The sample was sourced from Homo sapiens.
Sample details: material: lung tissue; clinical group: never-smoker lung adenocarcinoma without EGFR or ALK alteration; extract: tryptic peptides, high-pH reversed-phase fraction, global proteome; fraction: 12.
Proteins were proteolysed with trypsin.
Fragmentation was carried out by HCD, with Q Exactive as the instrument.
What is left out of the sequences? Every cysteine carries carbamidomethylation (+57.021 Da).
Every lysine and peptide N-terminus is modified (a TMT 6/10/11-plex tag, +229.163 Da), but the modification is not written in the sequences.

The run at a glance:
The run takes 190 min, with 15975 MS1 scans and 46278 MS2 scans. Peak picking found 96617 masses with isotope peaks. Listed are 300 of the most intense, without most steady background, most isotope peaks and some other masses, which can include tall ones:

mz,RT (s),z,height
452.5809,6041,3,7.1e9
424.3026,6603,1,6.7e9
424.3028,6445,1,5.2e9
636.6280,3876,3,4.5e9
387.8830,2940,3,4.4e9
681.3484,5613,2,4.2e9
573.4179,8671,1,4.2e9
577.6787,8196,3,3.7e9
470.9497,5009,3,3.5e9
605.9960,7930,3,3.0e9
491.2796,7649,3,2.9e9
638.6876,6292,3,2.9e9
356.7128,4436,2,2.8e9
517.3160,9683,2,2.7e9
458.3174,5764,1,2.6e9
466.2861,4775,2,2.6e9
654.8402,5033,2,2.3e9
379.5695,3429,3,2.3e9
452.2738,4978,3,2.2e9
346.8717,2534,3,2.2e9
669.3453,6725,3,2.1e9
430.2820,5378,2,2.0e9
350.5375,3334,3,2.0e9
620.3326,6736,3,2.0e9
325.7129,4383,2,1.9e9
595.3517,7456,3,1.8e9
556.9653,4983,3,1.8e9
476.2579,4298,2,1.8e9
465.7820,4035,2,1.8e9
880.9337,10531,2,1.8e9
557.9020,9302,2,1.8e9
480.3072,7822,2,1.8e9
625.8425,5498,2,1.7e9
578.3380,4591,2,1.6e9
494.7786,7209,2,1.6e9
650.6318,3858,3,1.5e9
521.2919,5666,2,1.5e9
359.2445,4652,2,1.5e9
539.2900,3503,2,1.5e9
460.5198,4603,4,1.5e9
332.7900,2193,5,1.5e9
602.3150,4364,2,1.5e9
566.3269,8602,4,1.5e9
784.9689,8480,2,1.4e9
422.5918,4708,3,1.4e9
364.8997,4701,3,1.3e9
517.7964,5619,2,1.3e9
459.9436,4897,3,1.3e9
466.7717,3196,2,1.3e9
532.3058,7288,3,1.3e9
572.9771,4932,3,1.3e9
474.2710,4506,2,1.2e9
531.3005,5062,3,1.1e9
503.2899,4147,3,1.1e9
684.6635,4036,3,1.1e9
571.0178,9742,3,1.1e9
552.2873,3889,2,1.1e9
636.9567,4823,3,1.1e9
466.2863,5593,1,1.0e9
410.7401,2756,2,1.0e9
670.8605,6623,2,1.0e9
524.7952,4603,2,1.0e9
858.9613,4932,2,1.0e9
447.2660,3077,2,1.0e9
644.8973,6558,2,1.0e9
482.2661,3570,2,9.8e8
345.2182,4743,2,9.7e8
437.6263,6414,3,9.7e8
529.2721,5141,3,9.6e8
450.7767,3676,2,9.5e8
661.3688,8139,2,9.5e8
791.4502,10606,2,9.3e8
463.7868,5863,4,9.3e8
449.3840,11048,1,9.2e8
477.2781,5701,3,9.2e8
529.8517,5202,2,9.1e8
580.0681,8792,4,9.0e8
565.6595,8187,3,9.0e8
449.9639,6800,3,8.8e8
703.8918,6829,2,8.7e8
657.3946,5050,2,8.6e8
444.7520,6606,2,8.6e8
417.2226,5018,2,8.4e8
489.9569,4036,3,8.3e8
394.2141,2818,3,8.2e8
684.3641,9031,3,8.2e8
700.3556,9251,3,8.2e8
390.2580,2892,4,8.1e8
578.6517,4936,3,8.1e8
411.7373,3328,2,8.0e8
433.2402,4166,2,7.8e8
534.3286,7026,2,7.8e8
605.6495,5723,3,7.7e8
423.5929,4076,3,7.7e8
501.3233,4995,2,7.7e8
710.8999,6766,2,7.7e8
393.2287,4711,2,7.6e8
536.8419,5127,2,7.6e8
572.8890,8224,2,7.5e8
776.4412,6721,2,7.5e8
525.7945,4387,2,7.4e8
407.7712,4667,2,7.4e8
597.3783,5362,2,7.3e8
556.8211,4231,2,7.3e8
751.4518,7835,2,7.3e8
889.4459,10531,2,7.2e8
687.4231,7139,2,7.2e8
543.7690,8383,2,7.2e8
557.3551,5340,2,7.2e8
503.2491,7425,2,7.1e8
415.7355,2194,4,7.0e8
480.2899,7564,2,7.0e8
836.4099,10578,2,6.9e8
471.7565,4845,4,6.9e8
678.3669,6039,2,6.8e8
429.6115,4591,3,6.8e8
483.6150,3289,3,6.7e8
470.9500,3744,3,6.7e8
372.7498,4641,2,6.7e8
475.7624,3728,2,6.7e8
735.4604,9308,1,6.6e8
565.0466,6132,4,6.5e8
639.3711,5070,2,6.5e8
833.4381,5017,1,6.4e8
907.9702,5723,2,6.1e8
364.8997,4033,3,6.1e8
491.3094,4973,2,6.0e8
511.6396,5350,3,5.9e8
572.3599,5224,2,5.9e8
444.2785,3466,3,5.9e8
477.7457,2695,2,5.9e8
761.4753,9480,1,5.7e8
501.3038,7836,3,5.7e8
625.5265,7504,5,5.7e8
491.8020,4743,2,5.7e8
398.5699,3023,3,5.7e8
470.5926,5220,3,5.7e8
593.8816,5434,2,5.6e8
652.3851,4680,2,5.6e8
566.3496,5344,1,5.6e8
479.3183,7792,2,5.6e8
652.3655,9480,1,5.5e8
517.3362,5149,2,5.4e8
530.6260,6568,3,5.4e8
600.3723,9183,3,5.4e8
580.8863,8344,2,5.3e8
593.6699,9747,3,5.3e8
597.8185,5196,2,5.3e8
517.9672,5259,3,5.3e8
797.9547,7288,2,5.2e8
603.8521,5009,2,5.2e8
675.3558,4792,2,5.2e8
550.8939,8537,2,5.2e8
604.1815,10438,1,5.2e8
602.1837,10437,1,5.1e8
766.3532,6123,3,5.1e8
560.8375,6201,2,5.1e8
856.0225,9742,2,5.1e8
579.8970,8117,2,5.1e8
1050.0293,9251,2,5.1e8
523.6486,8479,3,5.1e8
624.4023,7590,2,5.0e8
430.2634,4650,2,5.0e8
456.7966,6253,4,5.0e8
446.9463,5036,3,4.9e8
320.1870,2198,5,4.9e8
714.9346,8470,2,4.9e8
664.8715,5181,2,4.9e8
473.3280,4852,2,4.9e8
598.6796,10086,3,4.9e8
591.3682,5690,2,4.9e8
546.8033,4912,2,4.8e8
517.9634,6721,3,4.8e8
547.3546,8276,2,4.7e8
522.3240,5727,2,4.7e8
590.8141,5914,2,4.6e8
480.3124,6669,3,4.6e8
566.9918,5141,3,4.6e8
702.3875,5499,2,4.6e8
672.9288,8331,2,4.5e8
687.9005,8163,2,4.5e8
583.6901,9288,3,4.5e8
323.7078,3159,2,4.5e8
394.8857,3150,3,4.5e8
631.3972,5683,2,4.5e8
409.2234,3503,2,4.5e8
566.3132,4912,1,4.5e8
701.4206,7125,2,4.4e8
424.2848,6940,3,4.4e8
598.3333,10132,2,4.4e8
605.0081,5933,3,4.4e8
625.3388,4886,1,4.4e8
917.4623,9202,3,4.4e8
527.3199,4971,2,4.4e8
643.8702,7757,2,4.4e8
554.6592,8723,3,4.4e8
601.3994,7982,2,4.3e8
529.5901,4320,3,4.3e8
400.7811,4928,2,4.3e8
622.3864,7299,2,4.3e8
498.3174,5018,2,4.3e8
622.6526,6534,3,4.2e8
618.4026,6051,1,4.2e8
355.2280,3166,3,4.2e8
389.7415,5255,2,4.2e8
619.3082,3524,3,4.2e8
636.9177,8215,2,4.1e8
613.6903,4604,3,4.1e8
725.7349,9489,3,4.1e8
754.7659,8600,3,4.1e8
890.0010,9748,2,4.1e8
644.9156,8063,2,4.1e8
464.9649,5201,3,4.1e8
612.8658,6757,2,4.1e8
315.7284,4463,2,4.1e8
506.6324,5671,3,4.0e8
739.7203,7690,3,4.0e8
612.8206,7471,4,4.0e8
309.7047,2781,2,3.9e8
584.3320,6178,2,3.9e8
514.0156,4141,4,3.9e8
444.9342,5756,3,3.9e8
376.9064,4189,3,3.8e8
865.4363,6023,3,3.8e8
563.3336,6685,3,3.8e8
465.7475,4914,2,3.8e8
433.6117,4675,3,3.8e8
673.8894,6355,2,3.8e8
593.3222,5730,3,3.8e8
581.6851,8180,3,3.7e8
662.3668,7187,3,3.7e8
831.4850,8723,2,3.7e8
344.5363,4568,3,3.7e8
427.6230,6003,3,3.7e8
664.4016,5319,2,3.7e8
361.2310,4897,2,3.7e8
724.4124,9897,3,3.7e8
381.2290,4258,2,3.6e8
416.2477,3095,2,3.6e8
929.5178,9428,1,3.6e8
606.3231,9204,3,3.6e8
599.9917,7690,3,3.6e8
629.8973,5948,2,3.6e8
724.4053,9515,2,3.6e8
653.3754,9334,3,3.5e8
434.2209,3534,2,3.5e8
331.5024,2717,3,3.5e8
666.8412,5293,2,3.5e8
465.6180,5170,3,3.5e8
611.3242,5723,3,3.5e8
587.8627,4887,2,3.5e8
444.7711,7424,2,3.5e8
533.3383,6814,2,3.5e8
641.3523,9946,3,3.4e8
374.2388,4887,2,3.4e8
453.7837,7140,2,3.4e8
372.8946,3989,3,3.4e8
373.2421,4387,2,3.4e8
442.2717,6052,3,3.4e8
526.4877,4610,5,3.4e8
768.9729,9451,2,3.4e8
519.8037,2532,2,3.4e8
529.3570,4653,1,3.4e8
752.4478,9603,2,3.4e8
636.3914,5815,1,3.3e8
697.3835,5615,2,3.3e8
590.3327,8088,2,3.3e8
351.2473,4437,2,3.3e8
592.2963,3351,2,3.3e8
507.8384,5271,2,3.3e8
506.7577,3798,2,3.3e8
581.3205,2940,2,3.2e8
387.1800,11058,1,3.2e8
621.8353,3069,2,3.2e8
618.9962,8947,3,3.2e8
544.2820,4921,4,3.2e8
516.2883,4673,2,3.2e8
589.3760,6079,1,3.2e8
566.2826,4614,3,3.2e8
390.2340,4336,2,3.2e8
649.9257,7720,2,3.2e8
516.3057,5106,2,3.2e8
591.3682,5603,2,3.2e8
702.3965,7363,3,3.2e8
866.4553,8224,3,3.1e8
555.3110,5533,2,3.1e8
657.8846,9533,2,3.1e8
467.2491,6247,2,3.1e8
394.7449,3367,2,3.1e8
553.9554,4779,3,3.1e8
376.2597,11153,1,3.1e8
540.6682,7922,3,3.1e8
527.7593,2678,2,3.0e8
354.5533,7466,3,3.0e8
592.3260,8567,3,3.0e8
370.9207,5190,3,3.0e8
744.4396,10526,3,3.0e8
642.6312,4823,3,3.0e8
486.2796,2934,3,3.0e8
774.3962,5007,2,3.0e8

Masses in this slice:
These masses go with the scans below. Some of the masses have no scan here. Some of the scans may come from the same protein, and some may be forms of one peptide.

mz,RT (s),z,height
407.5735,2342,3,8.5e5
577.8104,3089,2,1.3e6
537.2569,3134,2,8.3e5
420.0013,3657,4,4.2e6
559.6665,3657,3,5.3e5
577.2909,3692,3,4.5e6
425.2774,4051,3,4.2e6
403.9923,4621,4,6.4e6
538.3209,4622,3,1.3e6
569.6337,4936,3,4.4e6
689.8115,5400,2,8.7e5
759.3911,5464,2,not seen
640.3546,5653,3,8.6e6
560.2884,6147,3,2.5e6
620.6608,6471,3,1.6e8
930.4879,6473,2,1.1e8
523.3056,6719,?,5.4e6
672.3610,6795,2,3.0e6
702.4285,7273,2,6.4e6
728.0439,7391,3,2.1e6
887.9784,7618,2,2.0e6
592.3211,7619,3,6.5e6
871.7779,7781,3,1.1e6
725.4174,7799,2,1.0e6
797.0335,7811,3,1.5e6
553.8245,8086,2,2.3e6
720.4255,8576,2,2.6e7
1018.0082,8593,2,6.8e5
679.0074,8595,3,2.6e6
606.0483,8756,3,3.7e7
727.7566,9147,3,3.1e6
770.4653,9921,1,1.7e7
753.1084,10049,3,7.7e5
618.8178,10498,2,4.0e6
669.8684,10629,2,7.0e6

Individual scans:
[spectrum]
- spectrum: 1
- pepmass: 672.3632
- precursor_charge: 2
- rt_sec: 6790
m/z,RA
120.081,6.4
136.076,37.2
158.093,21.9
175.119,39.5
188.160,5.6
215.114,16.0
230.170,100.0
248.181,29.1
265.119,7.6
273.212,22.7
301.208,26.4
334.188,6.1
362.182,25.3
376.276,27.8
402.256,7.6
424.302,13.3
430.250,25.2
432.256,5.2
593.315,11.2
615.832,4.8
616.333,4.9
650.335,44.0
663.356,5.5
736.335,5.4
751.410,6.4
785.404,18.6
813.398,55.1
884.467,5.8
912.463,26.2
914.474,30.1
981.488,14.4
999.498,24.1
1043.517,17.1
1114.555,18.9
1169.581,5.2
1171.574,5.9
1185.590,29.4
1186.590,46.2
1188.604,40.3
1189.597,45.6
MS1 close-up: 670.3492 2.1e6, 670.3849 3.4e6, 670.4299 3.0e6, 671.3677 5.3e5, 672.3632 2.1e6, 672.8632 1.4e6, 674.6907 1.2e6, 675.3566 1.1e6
Marked peaks: y1 +R 175.119, y4 +SLG 432.256, y7 +GYV 751.410, y8 +Y 914.474, y9 +E 1043.517, b1 +A 301.208, b2 +E 430.250, b3 +Y 593.315, b4 +G 650.335, b5 +Y 813.398, b6 +V 912.463, b7 +S 999.498, y1-17 158.093, y2-17 215.114, b7-18 981.488, a1 273.212, a2 402.256, a5 785.404, a6 884.467, prec-18^2+ 663.356, imm(Y) 136.076, tag ion 230.170
Leading candidate: AEYGYVSLGR, very strong
Source protein: CCAAT/enhancer-binding protein beta (CEBPB, P17676)

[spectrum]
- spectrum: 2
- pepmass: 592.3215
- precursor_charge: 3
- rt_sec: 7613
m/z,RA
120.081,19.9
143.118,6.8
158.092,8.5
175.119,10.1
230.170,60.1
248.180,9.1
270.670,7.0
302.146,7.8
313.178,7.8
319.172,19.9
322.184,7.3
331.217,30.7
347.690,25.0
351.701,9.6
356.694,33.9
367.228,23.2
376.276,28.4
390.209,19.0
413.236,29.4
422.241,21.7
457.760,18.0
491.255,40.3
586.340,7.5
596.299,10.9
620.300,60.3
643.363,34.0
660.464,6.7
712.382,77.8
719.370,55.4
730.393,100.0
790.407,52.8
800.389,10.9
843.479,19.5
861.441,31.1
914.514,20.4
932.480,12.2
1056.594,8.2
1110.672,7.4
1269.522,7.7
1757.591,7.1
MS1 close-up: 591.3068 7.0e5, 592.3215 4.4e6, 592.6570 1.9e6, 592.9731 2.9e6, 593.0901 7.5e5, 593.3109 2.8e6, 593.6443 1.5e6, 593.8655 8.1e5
Marked peaks: y1 +R 175.119, y3 +SG 319.172, y4 +A 390.209, y5 +T 491.255, y6 +E 620.300, y7 +V 719.370, y8 +A 790.407, y9 +A 861.441, y10 +A 932.480, b1 +T 331.217, b4 +PGT 586.340, b5 +G 643.363, b6 +S 730.393, b7 +L 843.479, b8 +A 914.514, b10 +AA 1056.594, y1-17 158.092, y3-17 302.146, b6-18 712.382, tag ion 230.170
Leading candidate: TPGTGSLAAAVETASGR, very strong
Source protein: Chronophin (PDXP, Q96GD0)

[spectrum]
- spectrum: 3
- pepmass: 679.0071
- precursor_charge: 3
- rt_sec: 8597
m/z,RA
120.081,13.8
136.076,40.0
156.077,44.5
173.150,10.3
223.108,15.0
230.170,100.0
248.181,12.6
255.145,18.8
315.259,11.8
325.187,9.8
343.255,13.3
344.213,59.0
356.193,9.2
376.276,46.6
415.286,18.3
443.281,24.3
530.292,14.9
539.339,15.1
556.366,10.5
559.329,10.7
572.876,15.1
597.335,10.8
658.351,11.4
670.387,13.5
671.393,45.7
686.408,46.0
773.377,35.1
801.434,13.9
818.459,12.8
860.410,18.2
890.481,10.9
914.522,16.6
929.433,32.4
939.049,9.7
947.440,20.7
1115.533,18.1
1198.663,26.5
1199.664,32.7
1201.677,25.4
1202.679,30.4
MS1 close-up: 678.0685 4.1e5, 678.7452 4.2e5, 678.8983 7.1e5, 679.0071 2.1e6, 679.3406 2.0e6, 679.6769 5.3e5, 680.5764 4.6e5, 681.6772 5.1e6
Marked peaks: y1 +H 156.077, y2 +V 255.145, y3 +T 356.193, y6 +GAL 597.335, b1 +N 344.213, b2 +W 530.292, b3 +Q 658.351, b4 +D 773.377, b5 +S 860.410, b6 +S 947.440, b6-18 929.433, b8-18 1115.533, imm(Y) 136.076, tag ion 230.170
Leading candidate: NWQDSSVSYAAGALTVH, very strong
Source protein: Protein MEMO1 (MEMO1, Q9Y316)
Probably mixed in: NVLDFYK (2+), giving y1 376.276, b2 443.281, y2 539.339, b3 556.366, b4 671.393, y3 686.408, y4 801.434, b5 818.459, y5 914.522

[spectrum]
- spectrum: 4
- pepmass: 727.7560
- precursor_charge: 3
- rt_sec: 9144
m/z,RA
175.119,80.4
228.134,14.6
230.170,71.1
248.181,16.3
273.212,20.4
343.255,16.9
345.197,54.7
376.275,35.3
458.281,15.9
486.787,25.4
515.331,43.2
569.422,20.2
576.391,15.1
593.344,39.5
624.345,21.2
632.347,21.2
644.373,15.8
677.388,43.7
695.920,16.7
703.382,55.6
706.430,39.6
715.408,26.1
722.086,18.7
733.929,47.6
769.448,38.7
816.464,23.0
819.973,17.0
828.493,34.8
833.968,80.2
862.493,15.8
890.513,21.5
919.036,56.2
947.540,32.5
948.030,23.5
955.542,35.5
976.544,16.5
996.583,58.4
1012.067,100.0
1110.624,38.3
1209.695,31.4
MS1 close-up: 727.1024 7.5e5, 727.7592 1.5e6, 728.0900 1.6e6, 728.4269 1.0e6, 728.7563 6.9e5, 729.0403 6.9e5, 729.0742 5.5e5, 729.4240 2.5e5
Marked peaks: y1 +R 175.119, y4 +LNL 515.331, y5 +E 644.373, y6 +A 715.408, y7 +L 828.493, y9 +PA 996.583, y10 +N 1110.624, y11 +V 1209.695, y16^2+ 862.493, y17^2+ +I 919.036, b1 +D 345.197, b2 +I 458.281, b4 +SS 632.347, b5 +A 703.382, b6 +L 816.464, b7^2+ +R 486.787, b9^2+ +VN 593.344, b11^2+ +PA 677.388, b12^2+ +L 733.929, b13^2+ +A 769.448, b14^2+ +E 833.968, b15^2+ +L 890.513, b16^2+ +N 947.540, b7-17 955.542, prec-17^3+ 722.086, int(LN) 228.134, tag ion 230.170
Leading candidate: DISSALRVNPALAELNLR, very strong
Source protein: Ribonuclease inhibitor (RNH1, P13489)

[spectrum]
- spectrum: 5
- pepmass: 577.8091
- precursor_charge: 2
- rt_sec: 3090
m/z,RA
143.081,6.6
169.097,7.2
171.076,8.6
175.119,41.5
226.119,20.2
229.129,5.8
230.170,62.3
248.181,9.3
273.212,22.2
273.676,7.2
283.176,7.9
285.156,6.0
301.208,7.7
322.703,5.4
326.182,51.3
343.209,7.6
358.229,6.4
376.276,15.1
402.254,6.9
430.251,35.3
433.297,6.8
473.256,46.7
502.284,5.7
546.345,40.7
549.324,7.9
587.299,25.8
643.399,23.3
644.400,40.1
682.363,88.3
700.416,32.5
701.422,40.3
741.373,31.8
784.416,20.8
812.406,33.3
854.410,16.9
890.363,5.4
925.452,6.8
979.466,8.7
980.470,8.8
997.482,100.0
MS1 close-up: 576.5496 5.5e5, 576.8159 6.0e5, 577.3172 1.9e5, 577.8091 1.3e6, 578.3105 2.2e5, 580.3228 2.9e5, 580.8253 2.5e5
Marked peaks: y1 +R 175.119, y3 +PA 343.209, y8 682.363, y10 +GD 854.410, b1 +A 301.208, b2 +G 358.229, b3 +D 473.256, b5 +GG 587.299, b7 +PG 741.373, b8 +A 812.406, y2-17 229.129, y3-17 326.182, a1 273.212, a8 784.416, int(AP) 169.097, int(PGA) 226.119, tag ion 230.170
Leading candidate: AGDGGPGAPAR, very strong
Source protein: Sorting nexin-18 (SNX18, Q96RF0)

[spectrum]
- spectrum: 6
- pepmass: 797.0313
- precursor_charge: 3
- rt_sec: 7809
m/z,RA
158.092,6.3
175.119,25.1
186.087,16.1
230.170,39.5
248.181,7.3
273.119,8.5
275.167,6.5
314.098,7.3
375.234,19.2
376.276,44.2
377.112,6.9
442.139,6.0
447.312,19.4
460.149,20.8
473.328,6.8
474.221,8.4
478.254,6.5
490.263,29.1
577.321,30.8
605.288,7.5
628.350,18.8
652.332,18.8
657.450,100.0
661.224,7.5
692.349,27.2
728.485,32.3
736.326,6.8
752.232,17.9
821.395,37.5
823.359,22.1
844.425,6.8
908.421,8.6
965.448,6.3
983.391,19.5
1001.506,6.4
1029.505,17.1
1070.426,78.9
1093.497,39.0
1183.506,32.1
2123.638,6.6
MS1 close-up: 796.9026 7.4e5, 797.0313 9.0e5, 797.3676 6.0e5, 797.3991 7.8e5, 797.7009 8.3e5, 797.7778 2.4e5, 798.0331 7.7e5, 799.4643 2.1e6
Marked peaks: y1 +R 175.119, y3 +TV 375.234, y4 +D 490.263, y5 +D 605.288, y6 +M 736.326, y7 +S 823.359, y8 +C 983.391, y9 +S 1070.426, y10 +I 1183.506, b2 +M[Oxidation]T 478.254, b3 +V 577.321, b4 +D 692.349, b5 +E 821.395, b6 +S 908.421, b7 +G 965.448, b8 +Q 1093.497, y1-17 158.092, b4-64 628.350, b6-64 844.425, b8-64 1029.505, int(GQ) 186.087, int(SGQ) 273.119, tag ion 230.170
Leading candidate: M[Oxidation]TVDESGQLISCSMDDTVR, very strong
Source protein: WD repeat-containing protein 1 (WDR1, O75083)

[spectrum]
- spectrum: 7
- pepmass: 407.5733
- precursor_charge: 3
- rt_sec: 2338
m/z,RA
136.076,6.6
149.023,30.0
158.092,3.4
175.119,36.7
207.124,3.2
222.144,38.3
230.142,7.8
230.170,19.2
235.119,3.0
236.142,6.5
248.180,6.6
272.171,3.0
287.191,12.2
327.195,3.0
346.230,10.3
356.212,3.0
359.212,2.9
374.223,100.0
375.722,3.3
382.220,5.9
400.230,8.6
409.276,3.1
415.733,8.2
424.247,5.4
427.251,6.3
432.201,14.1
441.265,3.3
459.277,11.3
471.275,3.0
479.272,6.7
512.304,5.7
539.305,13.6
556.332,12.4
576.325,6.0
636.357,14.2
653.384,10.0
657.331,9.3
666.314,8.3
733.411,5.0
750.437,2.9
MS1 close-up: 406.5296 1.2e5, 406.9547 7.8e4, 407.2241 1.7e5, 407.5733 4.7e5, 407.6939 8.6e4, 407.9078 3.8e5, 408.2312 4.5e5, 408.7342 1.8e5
Marked peaks: y1 +R 175.119, y3 +QR 459.277, y3^2+ 230.142, y4 +P 556.332, y5 +P 653.384, y5^2+ 327.195, y6 +P 750.437, y6^2+ 375.722, y7^2+ +P 424.247, b1 +G 287.191, b2 +S 374.223, b3 +P 471.275, y1-17 158.092, y3-18 441.265, y4-17 539.305, y5-17 636.357, y6-17 733.411, y7-17^2+ 415.733, b2-18 356.212, a2 346.230, int(PQR) 382.220, int(PPQR) 479.272, int(PPPQR) 576.325, tag ion 230.170
Leading candidate: GSPPPPQRR, very strong
Source protein: Leucine-zipper-like transcriptional regulator 1 (LZTR1, Q8N653)

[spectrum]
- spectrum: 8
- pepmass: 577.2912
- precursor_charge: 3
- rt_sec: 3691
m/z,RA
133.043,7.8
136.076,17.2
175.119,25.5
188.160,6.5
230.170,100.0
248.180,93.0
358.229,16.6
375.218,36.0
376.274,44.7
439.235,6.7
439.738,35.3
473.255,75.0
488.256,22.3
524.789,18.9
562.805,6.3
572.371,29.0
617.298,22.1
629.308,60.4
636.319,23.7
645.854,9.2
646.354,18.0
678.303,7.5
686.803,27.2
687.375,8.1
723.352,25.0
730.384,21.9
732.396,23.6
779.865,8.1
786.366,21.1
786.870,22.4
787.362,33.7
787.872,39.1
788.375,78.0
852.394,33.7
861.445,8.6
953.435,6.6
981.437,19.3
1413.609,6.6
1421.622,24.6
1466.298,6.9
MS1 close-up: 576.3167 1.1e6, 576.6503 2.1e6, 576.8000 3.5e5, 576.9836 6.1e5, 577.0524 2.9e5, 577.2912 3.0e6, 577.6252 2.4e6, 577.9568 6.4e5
Marked peaks: y1 +K 376.274, y4^2+ +CGR 375.218, y5^2+ +E 439.738, y8^2+ +YSE 629.308, b1 +Q 358.229, b2 +D 473.255, b3 +Y 636.319, b4 +S 723.352, b5 +E 852.394, b6 +E 981.437, y3-17 572.371, y4-17 732.396, y5-17 861.445, y9-17^2+ 678.303, a6 953.435, imm(C(cam)) 133.043, imm(Y) 136.076, tag ion 230.170
Leading candidate: QDYSEECGRK, very strong
Source protein: Phostensin (PPP1R18, Q6NYC8)

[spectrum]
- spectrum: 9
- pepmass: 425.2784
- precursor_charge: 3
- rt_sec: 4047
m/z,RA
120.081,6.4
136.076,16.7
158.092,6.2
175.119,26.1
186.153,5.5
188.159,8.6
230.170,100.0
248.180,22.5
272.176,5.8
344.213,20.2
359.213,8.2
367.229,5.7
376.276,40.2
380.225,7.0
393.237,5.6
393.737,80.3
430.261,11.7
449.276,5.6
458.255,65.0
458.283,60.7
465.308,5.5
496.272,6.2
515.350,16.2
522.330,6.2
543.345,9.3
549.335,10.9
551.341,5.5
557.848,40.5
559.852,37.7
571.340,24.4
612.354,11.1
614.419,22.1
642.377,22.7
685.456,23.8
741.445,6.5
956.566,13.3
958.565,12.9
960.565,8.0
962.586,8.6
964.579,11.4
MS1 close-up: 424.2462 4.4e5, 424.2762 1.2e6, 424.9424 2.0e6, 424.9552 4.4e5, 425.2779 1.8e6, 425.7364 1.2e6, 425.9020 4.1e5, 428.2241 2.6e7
Marked peaks: y1 +K 376.276, y6^2+ 465.308, b1 +N 344.213, b2 +N 458.255, b3 +I 571.340, b4 +A 642.377, b5 +V 741.445, b6^2+ +R 449.276, y2-17 515.350, y3-17 614.419, y4-17 685.456, a2 430.261, a3 543.345, tag ion 230.170
Leading candidate: NNIAVRK via the M+1 peak, very strong
Source protein: CCAAT/enhancer-binding protein beta (CEBPB, P17676) (or a close relative)

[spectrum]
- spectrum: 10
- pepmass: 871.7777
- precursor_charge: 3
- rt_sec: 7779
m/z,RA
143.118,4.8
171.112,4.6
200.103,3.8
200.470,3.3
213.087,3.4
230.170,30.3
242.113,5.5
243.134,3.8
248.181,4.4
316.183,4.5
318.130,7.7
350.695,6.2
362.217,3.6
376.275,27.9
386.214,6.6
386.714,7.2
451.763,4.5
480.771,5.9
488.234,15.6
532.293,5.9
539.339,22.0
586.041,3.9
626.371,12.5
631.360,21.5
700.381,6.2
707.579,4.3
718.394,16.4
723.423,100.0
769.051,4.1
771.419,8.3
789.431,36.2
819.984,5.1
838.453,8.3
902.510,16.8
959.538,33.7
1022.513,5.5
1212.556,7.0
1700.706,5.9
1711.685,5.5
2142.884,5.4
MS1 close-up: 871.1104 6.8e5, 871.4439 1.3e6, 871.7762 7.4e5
Marked peaks: y1 +K 376.275, y2 +Y 539.339, y3 +S 626.371, y4 +P 723.423, y4^2+ 362.217, y5 +D 838.453, b3 +SSQ 532.293, b4 +V 631.360, b5 +S 718.394, b6 +A 789.431, b7 +L 902.510, b8 +G 959.538, b5-18 700.381, b6-18 771.419, int(LG-28) 143.118, int(LG) 171.112, int(AQ) 200.103, int(DP) 213.087, int(LE) 243.134, tag ion 230.170
Leading candidate: SSQVSALGLEAQEDEDPSYK via the M+2 peak, very strong
Source protein: Rho guanine nucleotide exchange factor 5 (ARHGEF5, Q12774) (or a close relative)

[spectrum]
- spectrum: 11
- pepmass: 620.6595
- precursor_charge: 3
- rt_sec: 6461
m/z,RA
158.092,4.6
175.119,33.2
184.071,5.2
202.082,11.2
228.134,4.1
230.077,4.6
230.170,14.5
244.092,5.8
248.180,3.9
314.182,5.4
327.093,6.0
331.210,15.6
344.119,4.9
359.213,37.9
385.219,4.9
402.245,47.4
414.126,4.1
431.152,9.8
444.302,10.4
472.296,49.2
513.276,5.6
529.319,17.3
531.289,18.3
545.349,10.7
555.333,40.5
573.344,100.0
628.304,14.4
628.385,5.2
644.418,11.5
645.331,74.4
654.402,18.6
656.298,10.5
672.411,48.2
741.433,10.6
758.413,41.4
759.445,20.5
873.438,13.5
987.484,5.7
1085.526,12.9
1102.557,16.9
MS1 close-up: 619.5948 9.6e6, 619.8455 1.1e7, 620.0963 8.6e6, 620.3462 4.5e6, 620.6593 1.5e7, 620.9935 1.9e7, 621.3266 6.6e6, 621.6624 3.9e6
Marked peaks: y1 +R 175.119, y3 +GV 331.210, y4 +A 402.245, y5 +E 531.289, y6 +N 645.331, y7 +I 758.413, y8 +D 873.438, y9 +N 987.484, b1 +E 359.213, b2 +L 472.296, b3 +T 573.344, b4 +V 672.411, b5 +S 759.445, b8 +NND 1102.557, y1-17 158.092, y3-17 314.182, y4-17 385.219, y5-18 513.276, y6-17 628.304, b3-18 555.333, b4-18 654.402, b5-18 741.433, b8-17 1085.526, a2 444.302, a3 545.349, a4 644.418, int(SN-18) 184.071, int(SN) 202.082, int(IN) 228.134, int(ND) 230.077, int(NE) 244.092, int(NND) 344.119, int(SNND) 431.152, tag ion 230.170
Leading candidate: ELTVSNNDINEAGVR, very strong
Source protein: Ribonuclease inhibitor (RNH1, P13489)

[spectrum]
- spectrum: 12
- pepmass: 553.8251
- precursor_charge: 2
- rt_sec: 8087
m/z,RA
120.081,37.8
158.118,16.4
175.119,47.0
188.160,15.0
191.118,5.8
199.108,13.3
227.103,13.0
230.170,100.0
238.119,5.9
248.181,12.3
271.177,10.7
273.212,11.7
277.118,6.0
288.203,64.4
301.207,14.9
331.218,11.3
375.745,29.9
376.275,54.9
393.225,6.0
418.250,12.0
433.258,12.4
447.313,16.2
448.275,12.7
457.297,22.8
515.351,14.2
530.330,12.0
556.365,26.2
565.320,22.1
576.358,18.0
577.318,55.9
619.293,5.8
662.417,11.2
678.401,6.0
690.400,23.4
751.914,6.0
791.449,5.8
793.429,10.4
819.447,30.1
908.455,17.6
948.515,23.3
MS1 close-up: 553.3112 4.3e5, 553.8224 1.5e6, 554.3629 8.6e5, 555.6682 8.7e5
Marked peaks: y1 +R 175.119, y2 +L 288.203, y4 +IE 530.330, b1 +A 301.207, b2 +F 448.275, b3 +E 577.318, b4 +I 690.400, b5 +E 819.447, y2-17 271.177, a1 273.212, a5 791.449, imm(F) 120.081, tag ion 230.170
Leading candidate: AFEIELR, weak; else AFELELR, weak
Mass alone cannot separate the I and L versions.
Source protein: PDZ domain-containing protein GIPC2 (GIPC2, Q8TF65) (or a close relative)

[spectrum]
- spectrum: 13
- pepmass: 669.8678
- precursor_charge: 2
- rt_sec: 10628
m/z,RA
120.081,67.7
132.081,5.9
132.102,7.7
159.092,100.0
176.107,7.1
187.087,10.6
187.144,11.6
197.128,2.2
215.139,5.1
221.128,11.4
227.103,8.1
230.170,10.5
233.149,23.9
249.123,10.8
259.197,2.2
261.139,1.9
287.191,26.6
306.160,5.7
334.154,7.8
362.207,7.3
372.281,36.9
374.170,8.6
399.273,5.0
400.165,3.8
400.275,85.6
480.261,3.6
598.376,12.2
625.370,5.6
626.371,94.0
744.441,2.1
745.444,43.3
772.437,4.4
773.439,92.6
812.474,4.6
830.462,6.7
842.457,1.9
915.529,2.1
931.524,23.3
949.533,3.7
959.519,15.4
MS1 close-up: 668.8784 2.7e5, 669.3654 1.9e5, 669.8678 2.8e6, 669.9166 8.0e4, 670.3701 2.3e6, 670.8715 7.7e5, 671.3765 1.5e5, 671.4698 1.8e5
Marked peaks: y1 +I 132.102, y2 +T 233.149, b1 +G 287.191, b2 +I 400.275, b4 +PE 626.371, b5 +F 773.439, b6 +W 959.519, y2-18 215.139, y3-18 362.207, a1 259.197, a2 372.281, a4 598.376, a5 745.444, a6 931.524, int(FT-28) 221.128, int(PE) 227.103, int(FT) 249.123, int(FW-28) 306.160, int(FW) 334.154, int(PEF) 374.170, imm(F) 120.081, imm(W) 159.092, tag ion 230.170
Leading candidate: GIPEFWFTI, very strong
Source protein: Nucleosome assembly protein 1-like 4 (NAP1L4, Q99733)

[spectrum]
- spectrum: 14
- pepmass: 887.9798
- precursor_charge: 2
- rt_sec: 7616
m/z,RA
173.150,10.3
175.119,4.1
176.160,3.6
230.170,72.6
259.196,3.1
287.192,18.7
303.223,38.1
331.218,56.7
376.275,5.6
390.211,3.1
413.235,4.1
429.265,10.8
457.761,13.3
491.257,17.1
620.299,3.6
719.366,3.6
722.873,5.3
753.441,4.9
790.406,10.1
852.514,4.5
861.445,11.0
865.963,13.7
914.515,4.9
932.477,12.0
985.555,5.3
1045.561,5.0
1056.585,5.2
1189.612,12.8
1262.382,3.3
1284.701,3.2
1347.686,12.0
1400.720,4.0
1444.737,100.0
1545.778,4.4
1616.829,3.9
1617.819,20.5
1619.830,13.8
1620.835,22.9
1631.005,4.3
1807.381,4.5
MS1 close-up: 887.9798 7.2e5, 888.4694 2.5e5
The same neutral mass as scan 2, at another charge and at about the same time. The peaks in common include scan 2's y1, y4, y5, y6, y7, y8, y9 and y10.
Marked peaks: y1 +R 175.119, y4 +ASG 390.211, y5 +T 491.257, y6 +E 620.299, y7 +V 719.366, y8 +A 790.406, y9 +A 861.445, y10 +A 932.477, y11 +L 1045.561, y13 +GS 1189.612, y15 +GT 1347.686, y16 +P 1444.737, y16^2+ 722.873, b1 +T 331.218, b8 914.515, b9 +A 985.555, b10 +A 1056.585, b12 +VE 1284.701, a1 303.223, tag ion 230.170
Leading candidate: TPGTGSLAAAVETASGR, very strong
Source protein: Chronophin (PDXP, Q96GD0)

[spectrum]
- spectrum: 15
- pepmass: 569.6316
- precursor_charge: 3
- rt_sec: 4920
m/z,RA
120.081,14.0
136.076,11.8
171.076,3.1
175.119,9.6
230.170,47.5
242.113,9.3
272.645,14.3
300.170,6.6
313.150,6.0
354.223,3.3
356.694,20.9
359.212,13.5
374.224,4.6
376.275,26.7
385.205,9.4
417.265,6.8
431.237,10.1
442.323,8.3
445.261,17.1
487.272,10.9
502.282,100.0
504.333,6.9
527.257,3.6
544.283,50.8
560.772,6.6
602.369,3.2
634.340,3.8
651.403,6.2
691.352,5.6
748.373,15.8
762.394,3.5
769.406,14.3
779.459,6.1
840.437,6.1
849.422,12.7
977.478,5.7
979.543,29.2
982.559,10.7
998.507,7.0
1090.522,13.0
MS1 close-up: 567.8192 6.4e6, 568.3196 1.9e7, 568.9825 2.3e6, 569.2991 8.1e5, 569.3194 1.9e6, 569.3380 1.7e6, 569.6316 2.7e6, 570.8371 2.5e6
Marked peaks: no assignments
Leading candidate: unidentified

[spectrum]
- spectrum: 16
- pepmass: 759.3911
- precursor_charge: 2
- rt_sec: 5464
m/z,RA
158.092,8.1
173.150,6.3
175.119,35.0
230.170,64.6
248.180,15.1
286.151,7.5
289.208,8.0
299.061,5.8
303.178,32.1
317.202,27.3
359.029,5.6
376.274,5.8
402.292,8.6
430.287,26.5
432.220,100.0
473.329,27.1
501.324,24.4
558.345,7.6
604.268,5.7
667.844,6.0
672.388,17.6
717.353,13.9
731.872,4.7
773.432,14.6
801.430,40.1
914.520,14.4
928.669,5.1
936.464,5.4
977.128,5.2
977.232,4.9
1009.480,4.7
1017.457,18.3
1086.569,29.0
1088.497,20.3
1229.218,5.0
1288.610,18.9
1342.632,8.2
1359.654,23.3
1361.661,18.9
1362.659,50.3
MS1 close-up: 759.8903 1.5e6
Marked peaks: y1 +R 175.119, y3 +GA 303.178, y4 +E 432.220, y6 +GD 604.268, y7 +L 717.353, y10 +GNE 1017.457, y11 +A 1088.497, b1 +S 317.202, b2 +L 430.287, b3 +A 501.324, b4 +G 558.345, b5 +N 672.388, b6 +E 801.430, b7 +L 914.520, b9 +GD 1086.569, y1-17 158.092, y3-17 286.151, a1 289.208, a2 402.292, a3 473.329, a6 773.432, tag ion 230.170
Leading candidate: SLAGNELGDEGAR, very strong
Source protein: Ribonuclease inhibitor (RNH1, P13489)

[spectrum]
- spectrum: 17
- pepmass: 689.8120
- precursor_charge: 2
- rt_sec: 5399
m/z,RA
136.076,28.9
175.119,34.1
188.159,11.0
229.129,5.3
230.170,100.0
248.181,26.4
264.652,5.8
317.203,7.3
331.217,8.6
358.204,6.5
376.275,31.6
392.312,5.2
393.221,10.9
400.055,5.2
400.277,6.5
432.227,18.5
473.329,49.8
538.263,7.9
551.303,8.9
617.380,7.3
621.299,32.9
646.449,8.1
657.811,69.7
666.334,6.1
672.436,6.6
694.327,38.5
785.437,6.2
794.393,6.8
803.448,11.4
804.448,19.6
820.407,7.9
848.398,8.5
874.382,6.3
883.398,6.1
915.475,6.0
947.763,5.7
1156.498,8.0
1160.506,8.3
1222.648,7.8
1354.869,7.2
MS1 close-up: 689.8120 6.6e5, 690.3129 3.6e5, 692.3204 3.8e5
Marked peaks: y1 +R 175.119, y4 +AYE 538.263, b1 +S 317.203, b2 +D 432.227, b4 +FD 694.327, y5-64 621.299, y7-64 883.398, b6-64 848.398, a3 551.303, a4 666.334, prec-64^2+ 657.811, imm(Y) 136.076, tag ion 230.170
Leading candidate: SDFDM[Oxidation]AYER, very strong
Source protein: Patatin-like phospholipase domain-containing protein 6 (PNPLA6, Q8IY17)

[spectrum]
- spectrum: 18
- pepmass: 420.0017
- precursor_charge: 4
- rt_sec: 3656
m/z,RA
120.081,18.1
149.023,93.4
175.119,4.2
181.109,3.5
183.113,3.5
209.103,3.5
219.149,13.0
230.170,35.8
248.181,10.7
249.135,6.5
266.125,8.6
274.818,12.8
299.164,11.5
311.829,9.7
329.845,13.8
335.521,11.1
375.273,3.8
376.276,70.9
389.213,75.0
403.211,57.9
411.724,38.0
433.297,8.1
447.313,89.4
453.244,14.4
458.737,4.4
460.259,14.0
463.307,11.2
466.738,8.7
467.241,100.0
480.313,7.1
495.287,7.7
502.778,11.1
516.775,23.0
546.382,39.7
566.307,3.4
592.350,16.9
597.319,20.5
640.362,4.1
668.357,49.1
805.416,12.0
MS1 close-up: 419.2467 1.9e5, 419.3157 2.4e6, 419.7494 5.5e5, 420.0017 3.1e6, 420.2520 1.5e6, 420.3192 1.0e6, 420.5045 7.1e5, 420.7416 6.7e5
Marked peaks: y1 +K 376.276, y2 +A 447.313, y3 +V 546.382, b2 +TE 460.259, b3 +H 597.319, b3^2+ 299.164, b4 +A 668.357, b5 +H 805.416, b5^2+ 403.211, b6^2+ +Q 467.241, b6^3+ 311.829, b7^2+ +V 516.775, b8^2+ +V 566.307, a4 640.362, int(HA-28) 181.109, int(HA) 209.103, int(HQ) 266.125, tag ion 230.170
Leading candidate: TEHAHQVVVAK, very strong
Source protein: WD repeat-containing protein 1 (WDR1, O75083)

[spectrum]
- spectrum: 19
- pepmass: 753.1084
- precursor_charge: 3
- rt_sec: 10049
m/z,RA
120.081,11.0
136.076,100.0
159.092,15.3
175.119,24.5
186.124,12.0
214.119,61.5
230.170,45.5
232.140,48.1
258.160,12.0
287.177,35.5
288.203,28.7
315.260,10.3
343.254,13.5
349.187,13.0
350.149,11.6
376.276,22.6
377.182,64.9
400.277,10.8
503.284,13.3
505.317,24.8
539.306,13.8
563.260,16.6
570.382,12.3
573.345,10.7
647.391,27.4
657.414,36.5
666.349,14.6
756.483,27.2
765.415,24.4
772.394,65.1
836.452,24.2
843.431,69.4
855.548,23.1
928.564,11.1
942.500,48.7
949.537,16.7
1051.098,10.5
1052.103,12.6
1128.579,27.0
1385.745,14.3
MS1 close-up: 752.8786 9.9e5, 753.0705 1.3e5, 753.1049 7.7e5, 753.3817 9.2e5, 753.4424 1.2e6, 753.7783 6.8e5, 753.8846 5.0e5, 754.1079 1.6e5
Marked peaks: y1 +R 175.119, y2 +L 288.203, y4 +RE 573.345, y4^2+ 287.177, y8^2+ 539.306, b1 +L 343.254, b2 +G 400.277, b4 +LG 570.382, b5 +S 657.414, b6 +V 756.483, b7 +V 855.548, y11-17 1385.745, a1 315.260, imm(Y) 136.076, tag ion 230.170
Leading candidate: LGLGSVVPVEYLLDRELR, very strong
Source protein: Lysine-specific demethylase 3B (KDM3B, Q7LBC6)

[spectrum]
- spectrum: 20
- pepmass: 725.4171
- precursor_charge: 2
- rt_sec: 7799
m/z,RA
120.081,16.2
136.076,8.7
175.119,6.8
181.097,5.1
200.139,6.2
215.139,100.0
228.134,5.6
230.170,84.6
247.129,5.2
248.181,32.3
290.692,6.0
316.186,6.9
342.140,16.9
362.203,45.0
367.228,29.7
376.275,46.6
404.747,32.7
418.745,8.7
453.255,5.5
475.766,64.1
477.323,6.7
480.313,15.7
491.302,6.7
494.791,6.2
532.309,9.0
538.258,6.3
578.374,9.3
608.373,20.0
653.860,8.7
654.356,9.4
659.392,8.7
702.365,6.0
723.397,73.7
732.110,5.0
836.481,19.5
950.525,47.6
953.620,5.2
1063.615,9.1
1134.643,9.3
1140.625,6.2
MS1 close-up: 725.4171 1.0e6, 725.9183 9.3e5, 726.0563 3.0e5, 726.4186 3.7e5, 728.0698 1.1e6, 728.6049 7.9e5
Marked peaks: y2 +PV 215.139, y3 +T 316.186, b1 +H 367.228, b2 +L 480.313, b3 +Q 608.373, b4 +D 723.397, b5 +I 836.481, b5^2+ 418.745, b6 +N 950.525, b6^2+ 475.766, b7 +I 1063.615, b7^2+ 532.309, b8 +A 1134.643, int(IN-28) 200.139, int(IN) 228.134, tag ion 230.170
Leading candidate: HLQDINIATPV, very strong
Source protein: Rho guanine nucleotide exchange factor 10 (ARHGEF10, O15013)

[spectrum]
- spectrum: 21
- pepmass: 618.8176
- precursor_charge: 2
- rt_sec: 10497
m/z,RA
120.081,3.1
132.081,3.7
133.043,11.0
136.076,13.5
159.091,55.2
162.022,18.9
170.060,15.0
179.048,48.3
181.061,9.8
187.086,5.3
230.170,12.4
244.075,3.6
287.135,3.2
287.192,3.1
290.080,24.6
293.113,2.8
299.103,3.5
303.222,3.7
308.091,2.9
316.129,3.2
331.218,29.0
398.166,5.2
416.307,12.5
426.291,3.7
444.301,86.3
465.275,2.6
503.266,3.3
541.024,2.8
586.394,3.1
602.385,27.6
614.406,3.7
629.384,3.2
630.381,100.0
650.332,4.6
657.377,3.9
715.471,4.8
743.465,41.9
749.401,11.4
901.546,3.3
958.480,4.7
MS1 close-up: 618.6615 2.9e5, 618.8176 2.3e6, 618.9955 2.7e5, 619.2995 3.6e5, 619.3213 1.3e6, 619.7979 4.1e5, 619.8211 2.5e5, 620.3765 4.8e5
Marked peaks: y1 +C 179.048, y2 +E 308.091, b1 +T 331.218, b2 +L 444.301, b3 +W 630.381, b4 +I 743.465, y2-18 290.080, b2-18 426.291, a1 303.222, a2 416.307, a3 602.385, a4 715.471, int(WE) 316.129, imm(C(cam)) 133.043, imm(W) 159.091, tag ion 230.170
Leading candidate: TLWIWEC, very strong
Source protein: Ribonuclease inhibitor (RNH1, P13489)

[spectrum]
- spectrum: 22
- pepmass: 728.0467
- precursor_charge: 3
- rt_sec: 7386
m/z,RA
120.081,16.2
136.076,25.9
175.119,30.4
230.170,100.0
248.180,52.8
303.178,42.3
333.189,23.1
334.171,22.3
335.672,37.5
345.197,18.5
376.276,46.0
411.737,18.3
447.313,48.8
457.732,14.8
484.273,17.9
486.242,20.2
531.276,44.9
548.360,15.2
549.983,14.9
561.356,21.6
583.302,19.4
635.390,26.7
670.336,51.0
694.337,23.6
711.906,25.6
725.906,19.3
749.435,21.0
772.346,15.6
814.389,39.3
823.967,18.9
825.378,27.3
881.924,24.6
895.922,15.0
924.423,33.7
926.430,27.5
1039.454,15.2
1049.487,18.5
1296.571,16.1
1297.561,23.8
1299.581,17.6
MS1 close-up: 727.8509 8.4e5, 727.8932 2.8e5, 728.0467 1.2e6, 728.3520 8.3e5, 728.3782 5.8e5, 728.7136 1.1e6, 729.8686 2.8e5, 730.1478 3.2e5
Marked peaks: y1 +K 376.276, y2 +A 447.313, y3 +T 548.360, y4 +S 635.390, y5 +N 749.435, b3 +ESH 583.302, b4 +S 670.336, b4^2+ 335.672, b6^2+ +PF 457.732, b7^2+ +G 486.242, imm(F) 120.081, tag ion 230.170
Leading candidate: ESHSPFGLDSFNSTAK, very strong
Source protein: Lysine-specific demethylase 3B (KDM3B, Q7LBC6)

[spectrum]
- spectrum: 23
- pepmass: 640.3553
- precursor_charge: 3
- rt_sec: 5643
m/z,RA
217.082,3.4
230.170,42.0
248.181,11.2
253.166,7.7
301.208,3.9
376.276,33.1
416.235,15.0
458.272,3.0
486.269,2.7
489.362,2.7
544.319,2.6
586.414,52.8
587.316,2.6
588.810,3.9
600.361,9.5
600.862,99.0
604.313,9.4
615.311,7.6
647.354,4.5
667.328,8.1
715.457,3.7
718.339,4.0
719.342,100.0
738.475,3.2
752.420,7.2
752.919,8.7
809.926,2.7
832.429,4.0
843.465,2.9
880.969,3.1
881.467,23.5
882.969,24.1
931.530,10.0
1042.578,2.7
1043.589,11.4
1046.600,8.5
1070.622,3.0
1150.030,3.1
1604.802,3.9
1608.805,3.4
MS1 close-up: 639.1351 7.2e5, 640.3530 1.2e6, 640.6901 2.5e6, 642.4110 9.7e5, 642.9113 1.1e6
Marked peaks: y1 +K 376.276, y2 +L 489.362, y3 +P 586.414, y4 +E 715.457, y6 +SE 931.530, y7^2+ +R 544.319, y8^2+ +I 600.862, y11^2+ +STD 752.420, y12^2+ +D 809.926, b1 +A 301.208, b2 +D 416.235, b4 +ST 604.313, b5 +D 719.342, b6 +I 832.429, b10^2+ 667.328, int(TD) 217.082, int(TDIR) 486.269, tag ion 230.170, y11^2+ isotope 752.919
Leading candidate: ADSTDIRSEEPLK, very strong
Source protein: Lysine-specific demethylase 3B (KDM3B, Q7LBC6)

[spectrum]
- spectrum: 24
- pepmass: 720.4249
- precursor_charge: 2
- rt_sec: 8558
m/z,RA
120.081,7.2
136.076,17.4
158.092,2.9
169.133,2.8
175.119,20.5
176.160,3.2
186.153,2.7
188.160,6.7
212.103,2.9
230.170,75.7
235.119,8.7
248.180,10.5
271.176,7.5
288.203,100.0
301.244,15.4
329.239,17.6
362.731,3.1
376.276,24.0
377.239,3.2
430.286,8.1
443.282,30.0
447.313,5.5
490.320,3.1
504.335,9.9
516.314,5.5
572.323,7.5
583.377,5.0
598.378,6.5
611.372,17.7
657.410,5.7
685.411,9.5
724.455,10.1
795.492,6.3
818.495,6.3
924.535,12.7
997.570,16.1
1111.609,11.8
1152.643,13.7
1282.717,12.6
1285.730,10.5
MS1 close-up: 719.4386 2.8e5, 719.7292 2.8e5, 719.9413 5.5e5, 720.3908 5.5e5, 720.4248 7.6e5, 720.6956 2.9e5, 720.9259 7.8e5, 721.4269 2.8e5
Marked peaks: y1 +R 175.119, y2 +L 288.203, y4 +LN[Deamidated] 516.314, y9 997.570, y10 +N 1111.609, b1 +V 329.239, b2 +N 443.282, b4 +PA 611.372, b5 +L 724.455, b6 +A 795.492, b7 +E 924.535, b9 +LN[Deamidated] 1152.643, y1-17 158.092, y2-17 271.176, a1 301.244, a4 583.377, int(NP) 212.103, tag ion 230.170
Leading candidate: VNPALAELN[Deamidated]LR, very strong
Source protein: Ribonuclease inhibitor (RNH1, P13489)

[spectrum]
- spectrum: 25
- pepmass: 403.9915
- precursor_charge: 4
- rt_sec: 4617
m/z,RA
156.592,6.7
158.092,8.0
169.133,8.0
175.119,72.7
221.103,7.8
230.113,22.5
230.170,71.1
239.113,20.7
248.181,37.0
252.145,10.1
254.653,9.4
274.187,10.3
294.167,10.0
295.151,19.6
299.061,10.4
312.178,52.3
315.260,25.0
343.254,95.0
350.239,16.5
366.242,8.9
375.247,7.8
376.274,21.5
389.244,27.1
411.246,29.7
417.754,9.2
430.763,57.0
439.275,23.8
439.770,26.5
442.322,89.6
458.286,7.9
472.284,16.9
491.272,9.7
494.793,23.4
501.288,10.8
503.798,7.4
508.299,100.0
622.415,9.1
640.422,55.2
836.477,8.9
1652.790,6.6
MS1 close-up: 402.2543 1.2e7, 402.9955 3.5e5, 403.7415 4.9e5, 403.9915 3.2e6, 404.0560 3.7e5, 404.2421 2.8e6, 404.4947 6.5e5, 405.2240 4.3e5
Marked peaks: y1 +R 175.119, y2 +H 312.178, y2^2+ 156.592, y3 +V 411.246, y4 +P 508.299, y4^2+ 254.653, y7 +TQV 836.477, b1 +L 343.254, b2 +V 442.322, b4 +PT 640.422, b5^2+ +H 389.244, b6^2+ +T 439.770, b7^2+ +Q 503.798, y1-17 158.092, y2-18 294.167, y2-17 295.151, y4-17 491.272, b4-18 622.415, b6-18^2+ 430.763, b7-18^2+ 494.793, a1 315.260, int(TH-18) 221.103, int(TQ) 230.113, int(TH) 239.113, tag ion 230.170
Leading candidate: LVPTHTQVPVHR, very strong
Source protein: Sorting nexin-18 (SNX18, Q96RF0)

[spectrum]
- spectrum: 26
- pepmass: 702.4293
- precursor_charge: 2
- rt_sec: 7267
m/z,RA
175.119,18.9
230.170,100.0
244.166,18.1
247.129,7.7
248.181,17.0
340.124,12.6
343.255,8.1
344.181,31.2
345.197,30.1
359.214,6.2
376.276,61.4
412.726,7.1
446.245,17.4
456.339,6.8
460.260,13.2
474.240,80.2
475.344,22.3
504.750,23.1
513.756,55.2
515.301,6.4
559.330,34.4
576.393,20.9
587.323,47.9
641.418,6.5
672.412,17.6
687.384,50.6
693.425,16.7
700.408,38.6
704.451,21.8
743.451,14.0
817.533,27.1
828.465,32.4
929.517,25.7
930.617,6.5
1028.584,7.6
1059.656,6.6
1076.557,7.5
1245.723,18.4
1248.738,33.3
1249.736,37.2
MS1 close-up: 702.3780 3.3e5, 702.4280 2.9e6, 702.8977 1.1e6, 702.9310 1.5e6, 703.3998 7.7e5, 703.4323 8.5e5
Marked peaks: y1 +K 376.276, y2 +V 475.344, y3 +T 576.393, y4 +Q 704.451, y5 +L 817.533, y6 +I 930.617, y7 +E 1059.656, b1 +D 345.197, b2 +E 474.240, b3 +I 587.323, b4 +L 700.408, b5 +Q 828.465, b6 +T 929.517, b7 +V 1028.584, a2 446.245, a3 559.330, a4 672.412, prec-18^2+ 693.425, tag ion 230.170
Leading candidate: DEILQTVK, very strong
Source protein: E3 ubiquitin-protein ligase LRSAM1 (LRSAM1, Q6UWE0)

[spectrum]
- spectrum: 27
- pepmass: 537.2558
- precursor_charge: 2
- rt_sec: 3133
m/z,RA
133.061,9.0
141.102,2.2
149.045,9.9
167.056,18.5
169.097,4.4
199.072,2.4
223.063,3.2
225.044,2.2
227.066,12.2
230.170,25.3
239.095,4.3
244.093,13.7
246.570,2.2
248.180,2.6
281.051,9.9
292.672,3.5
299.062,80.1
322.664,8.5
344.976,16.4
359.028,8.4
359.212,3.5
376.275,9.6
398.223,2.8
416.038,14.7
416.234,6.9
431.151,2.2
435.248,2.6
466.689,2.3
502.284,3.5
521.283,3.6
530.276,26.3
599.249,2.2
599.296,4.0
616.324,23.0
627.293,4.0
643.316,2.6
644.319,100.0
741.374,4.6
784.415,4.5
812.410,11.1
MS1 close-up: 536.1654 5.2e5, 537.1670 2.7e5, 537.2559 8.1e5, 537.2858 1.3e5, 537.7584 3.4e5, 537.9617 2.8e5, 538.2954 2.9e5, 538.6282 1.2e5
Marked peaks: y1 +N 133.061, b1 +E 359.212, b2 +G 416.234, b3 +N 530.276, b4 +N 644.319, b5 +P 741.374, b6 +A 812.410, y2-18 244.093, b2-18 398.223, b4-17 627.293, a3 502.284, a4 616.324, a6 784.415, tag ion 230.170
Leading candidate: EGNNPAEN, very strong
Source protein: Non-histone chromosomal protein HMG-17 (HMGN2, P05204)

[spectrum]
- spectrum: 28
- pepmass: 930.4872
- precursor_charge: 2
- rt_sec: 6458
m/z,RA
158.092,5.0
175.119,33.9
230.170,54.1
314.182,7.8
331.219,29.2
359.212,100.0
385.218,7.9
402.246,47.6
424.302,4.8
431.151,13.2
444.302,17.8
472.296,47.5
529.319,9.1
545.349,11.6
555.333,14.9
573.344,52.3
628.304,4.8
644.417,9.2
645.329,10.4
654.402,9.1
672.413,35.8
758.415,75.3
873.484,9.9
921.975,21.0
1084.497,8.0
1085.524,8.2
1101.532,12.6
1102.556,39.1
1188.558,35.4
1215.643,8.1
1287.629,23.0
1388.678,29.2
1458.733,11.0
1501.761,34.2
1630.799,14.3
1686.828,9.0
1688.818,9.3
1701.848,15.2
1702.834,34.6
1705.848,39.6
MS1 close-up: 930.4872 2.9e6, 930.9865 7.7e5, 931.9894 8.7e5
Same neutral mass as scan 11, at another charge and at about the same time. Recurring here: that scan's b2, b3, b4, b8, y1, y4, y6 and y7.
Marked peaks: y1 +R 175.119, y4 +AGV 402.246, y6 +NE 645.329, y7 +I 758.415, y10 +NND 1101.532, y11 +S 1188.558, y12 +V 1287.629, y13 +T 1388.678, y14 +L 1501.761, b1 +E 359.212, b2 +L 472.296, b3 +T 573.344, b4 +V 672.413, b6 +SN 873.484, b8 +ND 1102.556, b9 +I 1215.643, b11 +NE 1458.733, y1-17 158.092, y3-17 314.182, y4-17 385.218, y6-17 628.304, y10-17 1084.497, b3-18 555.333, b4-18 654.402, b8-17 1085.524, a1 331.219, a2 444.302, a3 545.349, a4 644.417, prec-17^2+ 921.975, int(SNND) 431.151, tag ion 230.170
Leading candidate: ELTVSNNDINEAGVR, very strong
Source protein: Ribonuclease inhibitor (RNH1, P13489)

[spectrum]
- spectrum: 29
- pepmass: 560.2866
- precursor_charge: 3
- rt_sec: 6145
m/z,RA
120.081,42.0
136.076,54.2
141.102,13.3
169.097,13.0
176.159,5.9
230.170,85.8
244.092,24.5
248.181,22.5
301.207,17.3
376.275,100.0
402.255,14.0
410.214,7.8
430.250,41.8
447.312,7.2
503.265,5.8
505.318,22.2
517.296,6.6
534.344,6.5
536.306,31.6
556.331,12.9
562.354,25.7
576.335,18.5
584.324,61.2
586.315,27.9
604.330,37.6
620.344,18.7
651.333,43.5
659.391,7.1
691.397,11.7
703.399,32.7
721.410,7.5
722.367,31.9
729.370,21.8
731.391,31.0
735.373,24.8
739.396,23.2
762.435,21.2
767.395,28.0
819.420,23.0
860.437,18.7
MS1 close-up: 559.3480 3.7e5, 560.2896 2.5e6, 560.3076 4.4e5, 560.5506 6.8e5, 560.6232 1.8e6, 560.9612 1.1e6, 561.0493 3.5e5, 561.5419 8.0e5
Marked peaks: y1 +K 376.275, y2 +C 536.306, y3 +D 651.333, y4 +A 722.367, y5 +P 819.420, y5^2+ 410.214, b1 +A 301.207, b2 +E 430.250, b4 +PG 584.324, b5 +F 731.391, b6 +E 860.437, a2 402.255, a4 556.331, a5 703.399, int(PA-28) 141.102, int(PA) 169.097, imm(F) 120.081, tag ion 230.170
Leading candidate: AEPGFEPADCK, very strong
Source protein: CCAAT/enhancer-binding protein beta (CEBPB, P17676)

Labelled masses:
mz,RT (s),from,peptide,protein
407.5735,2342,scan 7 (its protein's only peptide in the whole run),GSPPPPQRR,LZTR1 (rests on one peptide)
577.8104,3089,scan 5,AGDGGPGAPAR,SNX18
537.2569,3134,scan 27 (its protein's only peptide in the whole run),EGNNPAEN,HMGN2 (rests on one peptide)
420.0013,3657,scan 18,TEHAHQVVVAK,WDR1
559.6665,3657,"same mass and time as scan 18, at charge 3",TEHAHQVVVAK,WDR1
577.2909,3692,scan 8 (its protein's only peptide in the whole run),QDYSEECGRK,PPP1R18 (rests on one peptide)
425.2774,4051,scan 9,NNIAVRK via the M+1 peak,CEBPB (or a close relative)
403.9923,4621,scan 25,LVPTHTQVPVHR,SNX18
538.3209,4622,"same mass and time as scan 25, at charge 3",LVPTHTQVPVHR,SNX18
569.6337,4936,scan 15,no label,-
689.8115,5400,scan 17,SDFDM[Oxidation]AYER,PNPLA6
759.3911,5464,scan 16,SLAGNELGDEGAR,RNH1
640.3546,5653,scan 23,ADSTDIRSEEPLK,KDM3B
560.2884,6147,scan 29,AEPGFEPADCK,CEBPB
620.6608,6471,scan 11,ELTVSNNDINEAGVR,RNH1
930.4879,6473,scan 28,ELTVSNNDINEAGVR,RNH1
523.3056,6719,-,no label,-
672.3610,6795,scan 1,AEYGYVSLGR,CEBPB
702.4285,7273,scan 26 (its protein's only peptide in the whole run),DEILQTVK,LRSAM1 (rests on one peptide)
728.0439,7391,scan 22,ESHSPFGLDSFNSTAK,KDM3B
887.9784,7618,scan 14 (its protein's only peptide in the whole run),TPGTGSLAAAVETASGR,PDXP (rests on one peptide)
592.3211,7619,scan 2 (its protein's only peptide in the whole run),TPGTGSLAAAVETASGR,PDXP (rests on one peptide)
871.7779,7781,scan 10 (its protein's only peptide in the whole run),SSQVSALGLEAQEDEDPSYK via the M+2 peak,ARHGEF5 (or a close relative) (rests on one peptide)
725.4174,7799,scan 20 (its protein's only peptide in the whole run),HLQDINIATPV,ARHGEF10 (rests on one peptide)
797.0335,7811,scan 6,M[Oxidation]TVDESGQLISCSMDDTVR,WDR1
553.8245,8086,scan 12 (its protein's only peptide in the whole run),AFEIELR (I or L uncertain),GIPC2 (or a close relative) (rests on one peptide)
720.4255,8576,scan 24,VNPALAELN[Deamidated]LR,RNH1
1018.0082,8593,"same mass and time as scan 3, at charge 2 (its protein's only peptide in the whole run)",NWQDSSVSYAAGALTVH,MEMO1 (rests on one peptide)
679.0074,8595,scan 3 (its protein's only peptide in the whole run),NWQDSSVSYAAGALTVH,MEMO1 (rests on one peptide)
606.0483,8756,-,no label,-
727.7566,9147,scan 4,DISSALRVNPALAELNLR,RNH1
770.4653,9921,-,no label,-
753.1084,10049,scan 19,LGLGSVVPVEYLLDRELR,KDM3B
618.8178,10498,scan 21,TLWIWEC,RNH1
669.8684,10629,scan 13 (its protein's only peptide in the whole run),GIPEFWFTI,NAP1L4 (rests on one peptide)

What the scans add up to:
- Scans 1, 9 and 29: 3 peptides of CCAAT/enhancer-binding protein beta (CEBPB, P17676). These scans cover residues 135-144, 175-185 and 281-287 of its 345 residues. 1 of the peptides could also come from a close relative.
- Scans 4, 11, 16, 21, 24 and 28: 5 peptides of Ribonuclease inhibitor (RNH1, P13489). These scans cover residues 47-64, 174-188, 260-266 and 290-302 of its 461 residues.
- Scans 5 and 25: 2 peptides of Sorting nexin-18 (SNX18, Q96RF0). These scans cover residues 67-77 and 300-311 of its 628 residues.
- Scans 6 and 18: 2 peptides of WD repeat-containing protein 1 (WDR1, O75083). These scans cover residues 55-65 and 371-389 of its 606 residues.
- Scans 19, 22 and 23: 3 peptides of Lysine-specific demethylase 3B (KDM3B, Q7LBC6). These scans cover residues 129-146, 1181-1193 and 1250-1265 of its 1761 residues.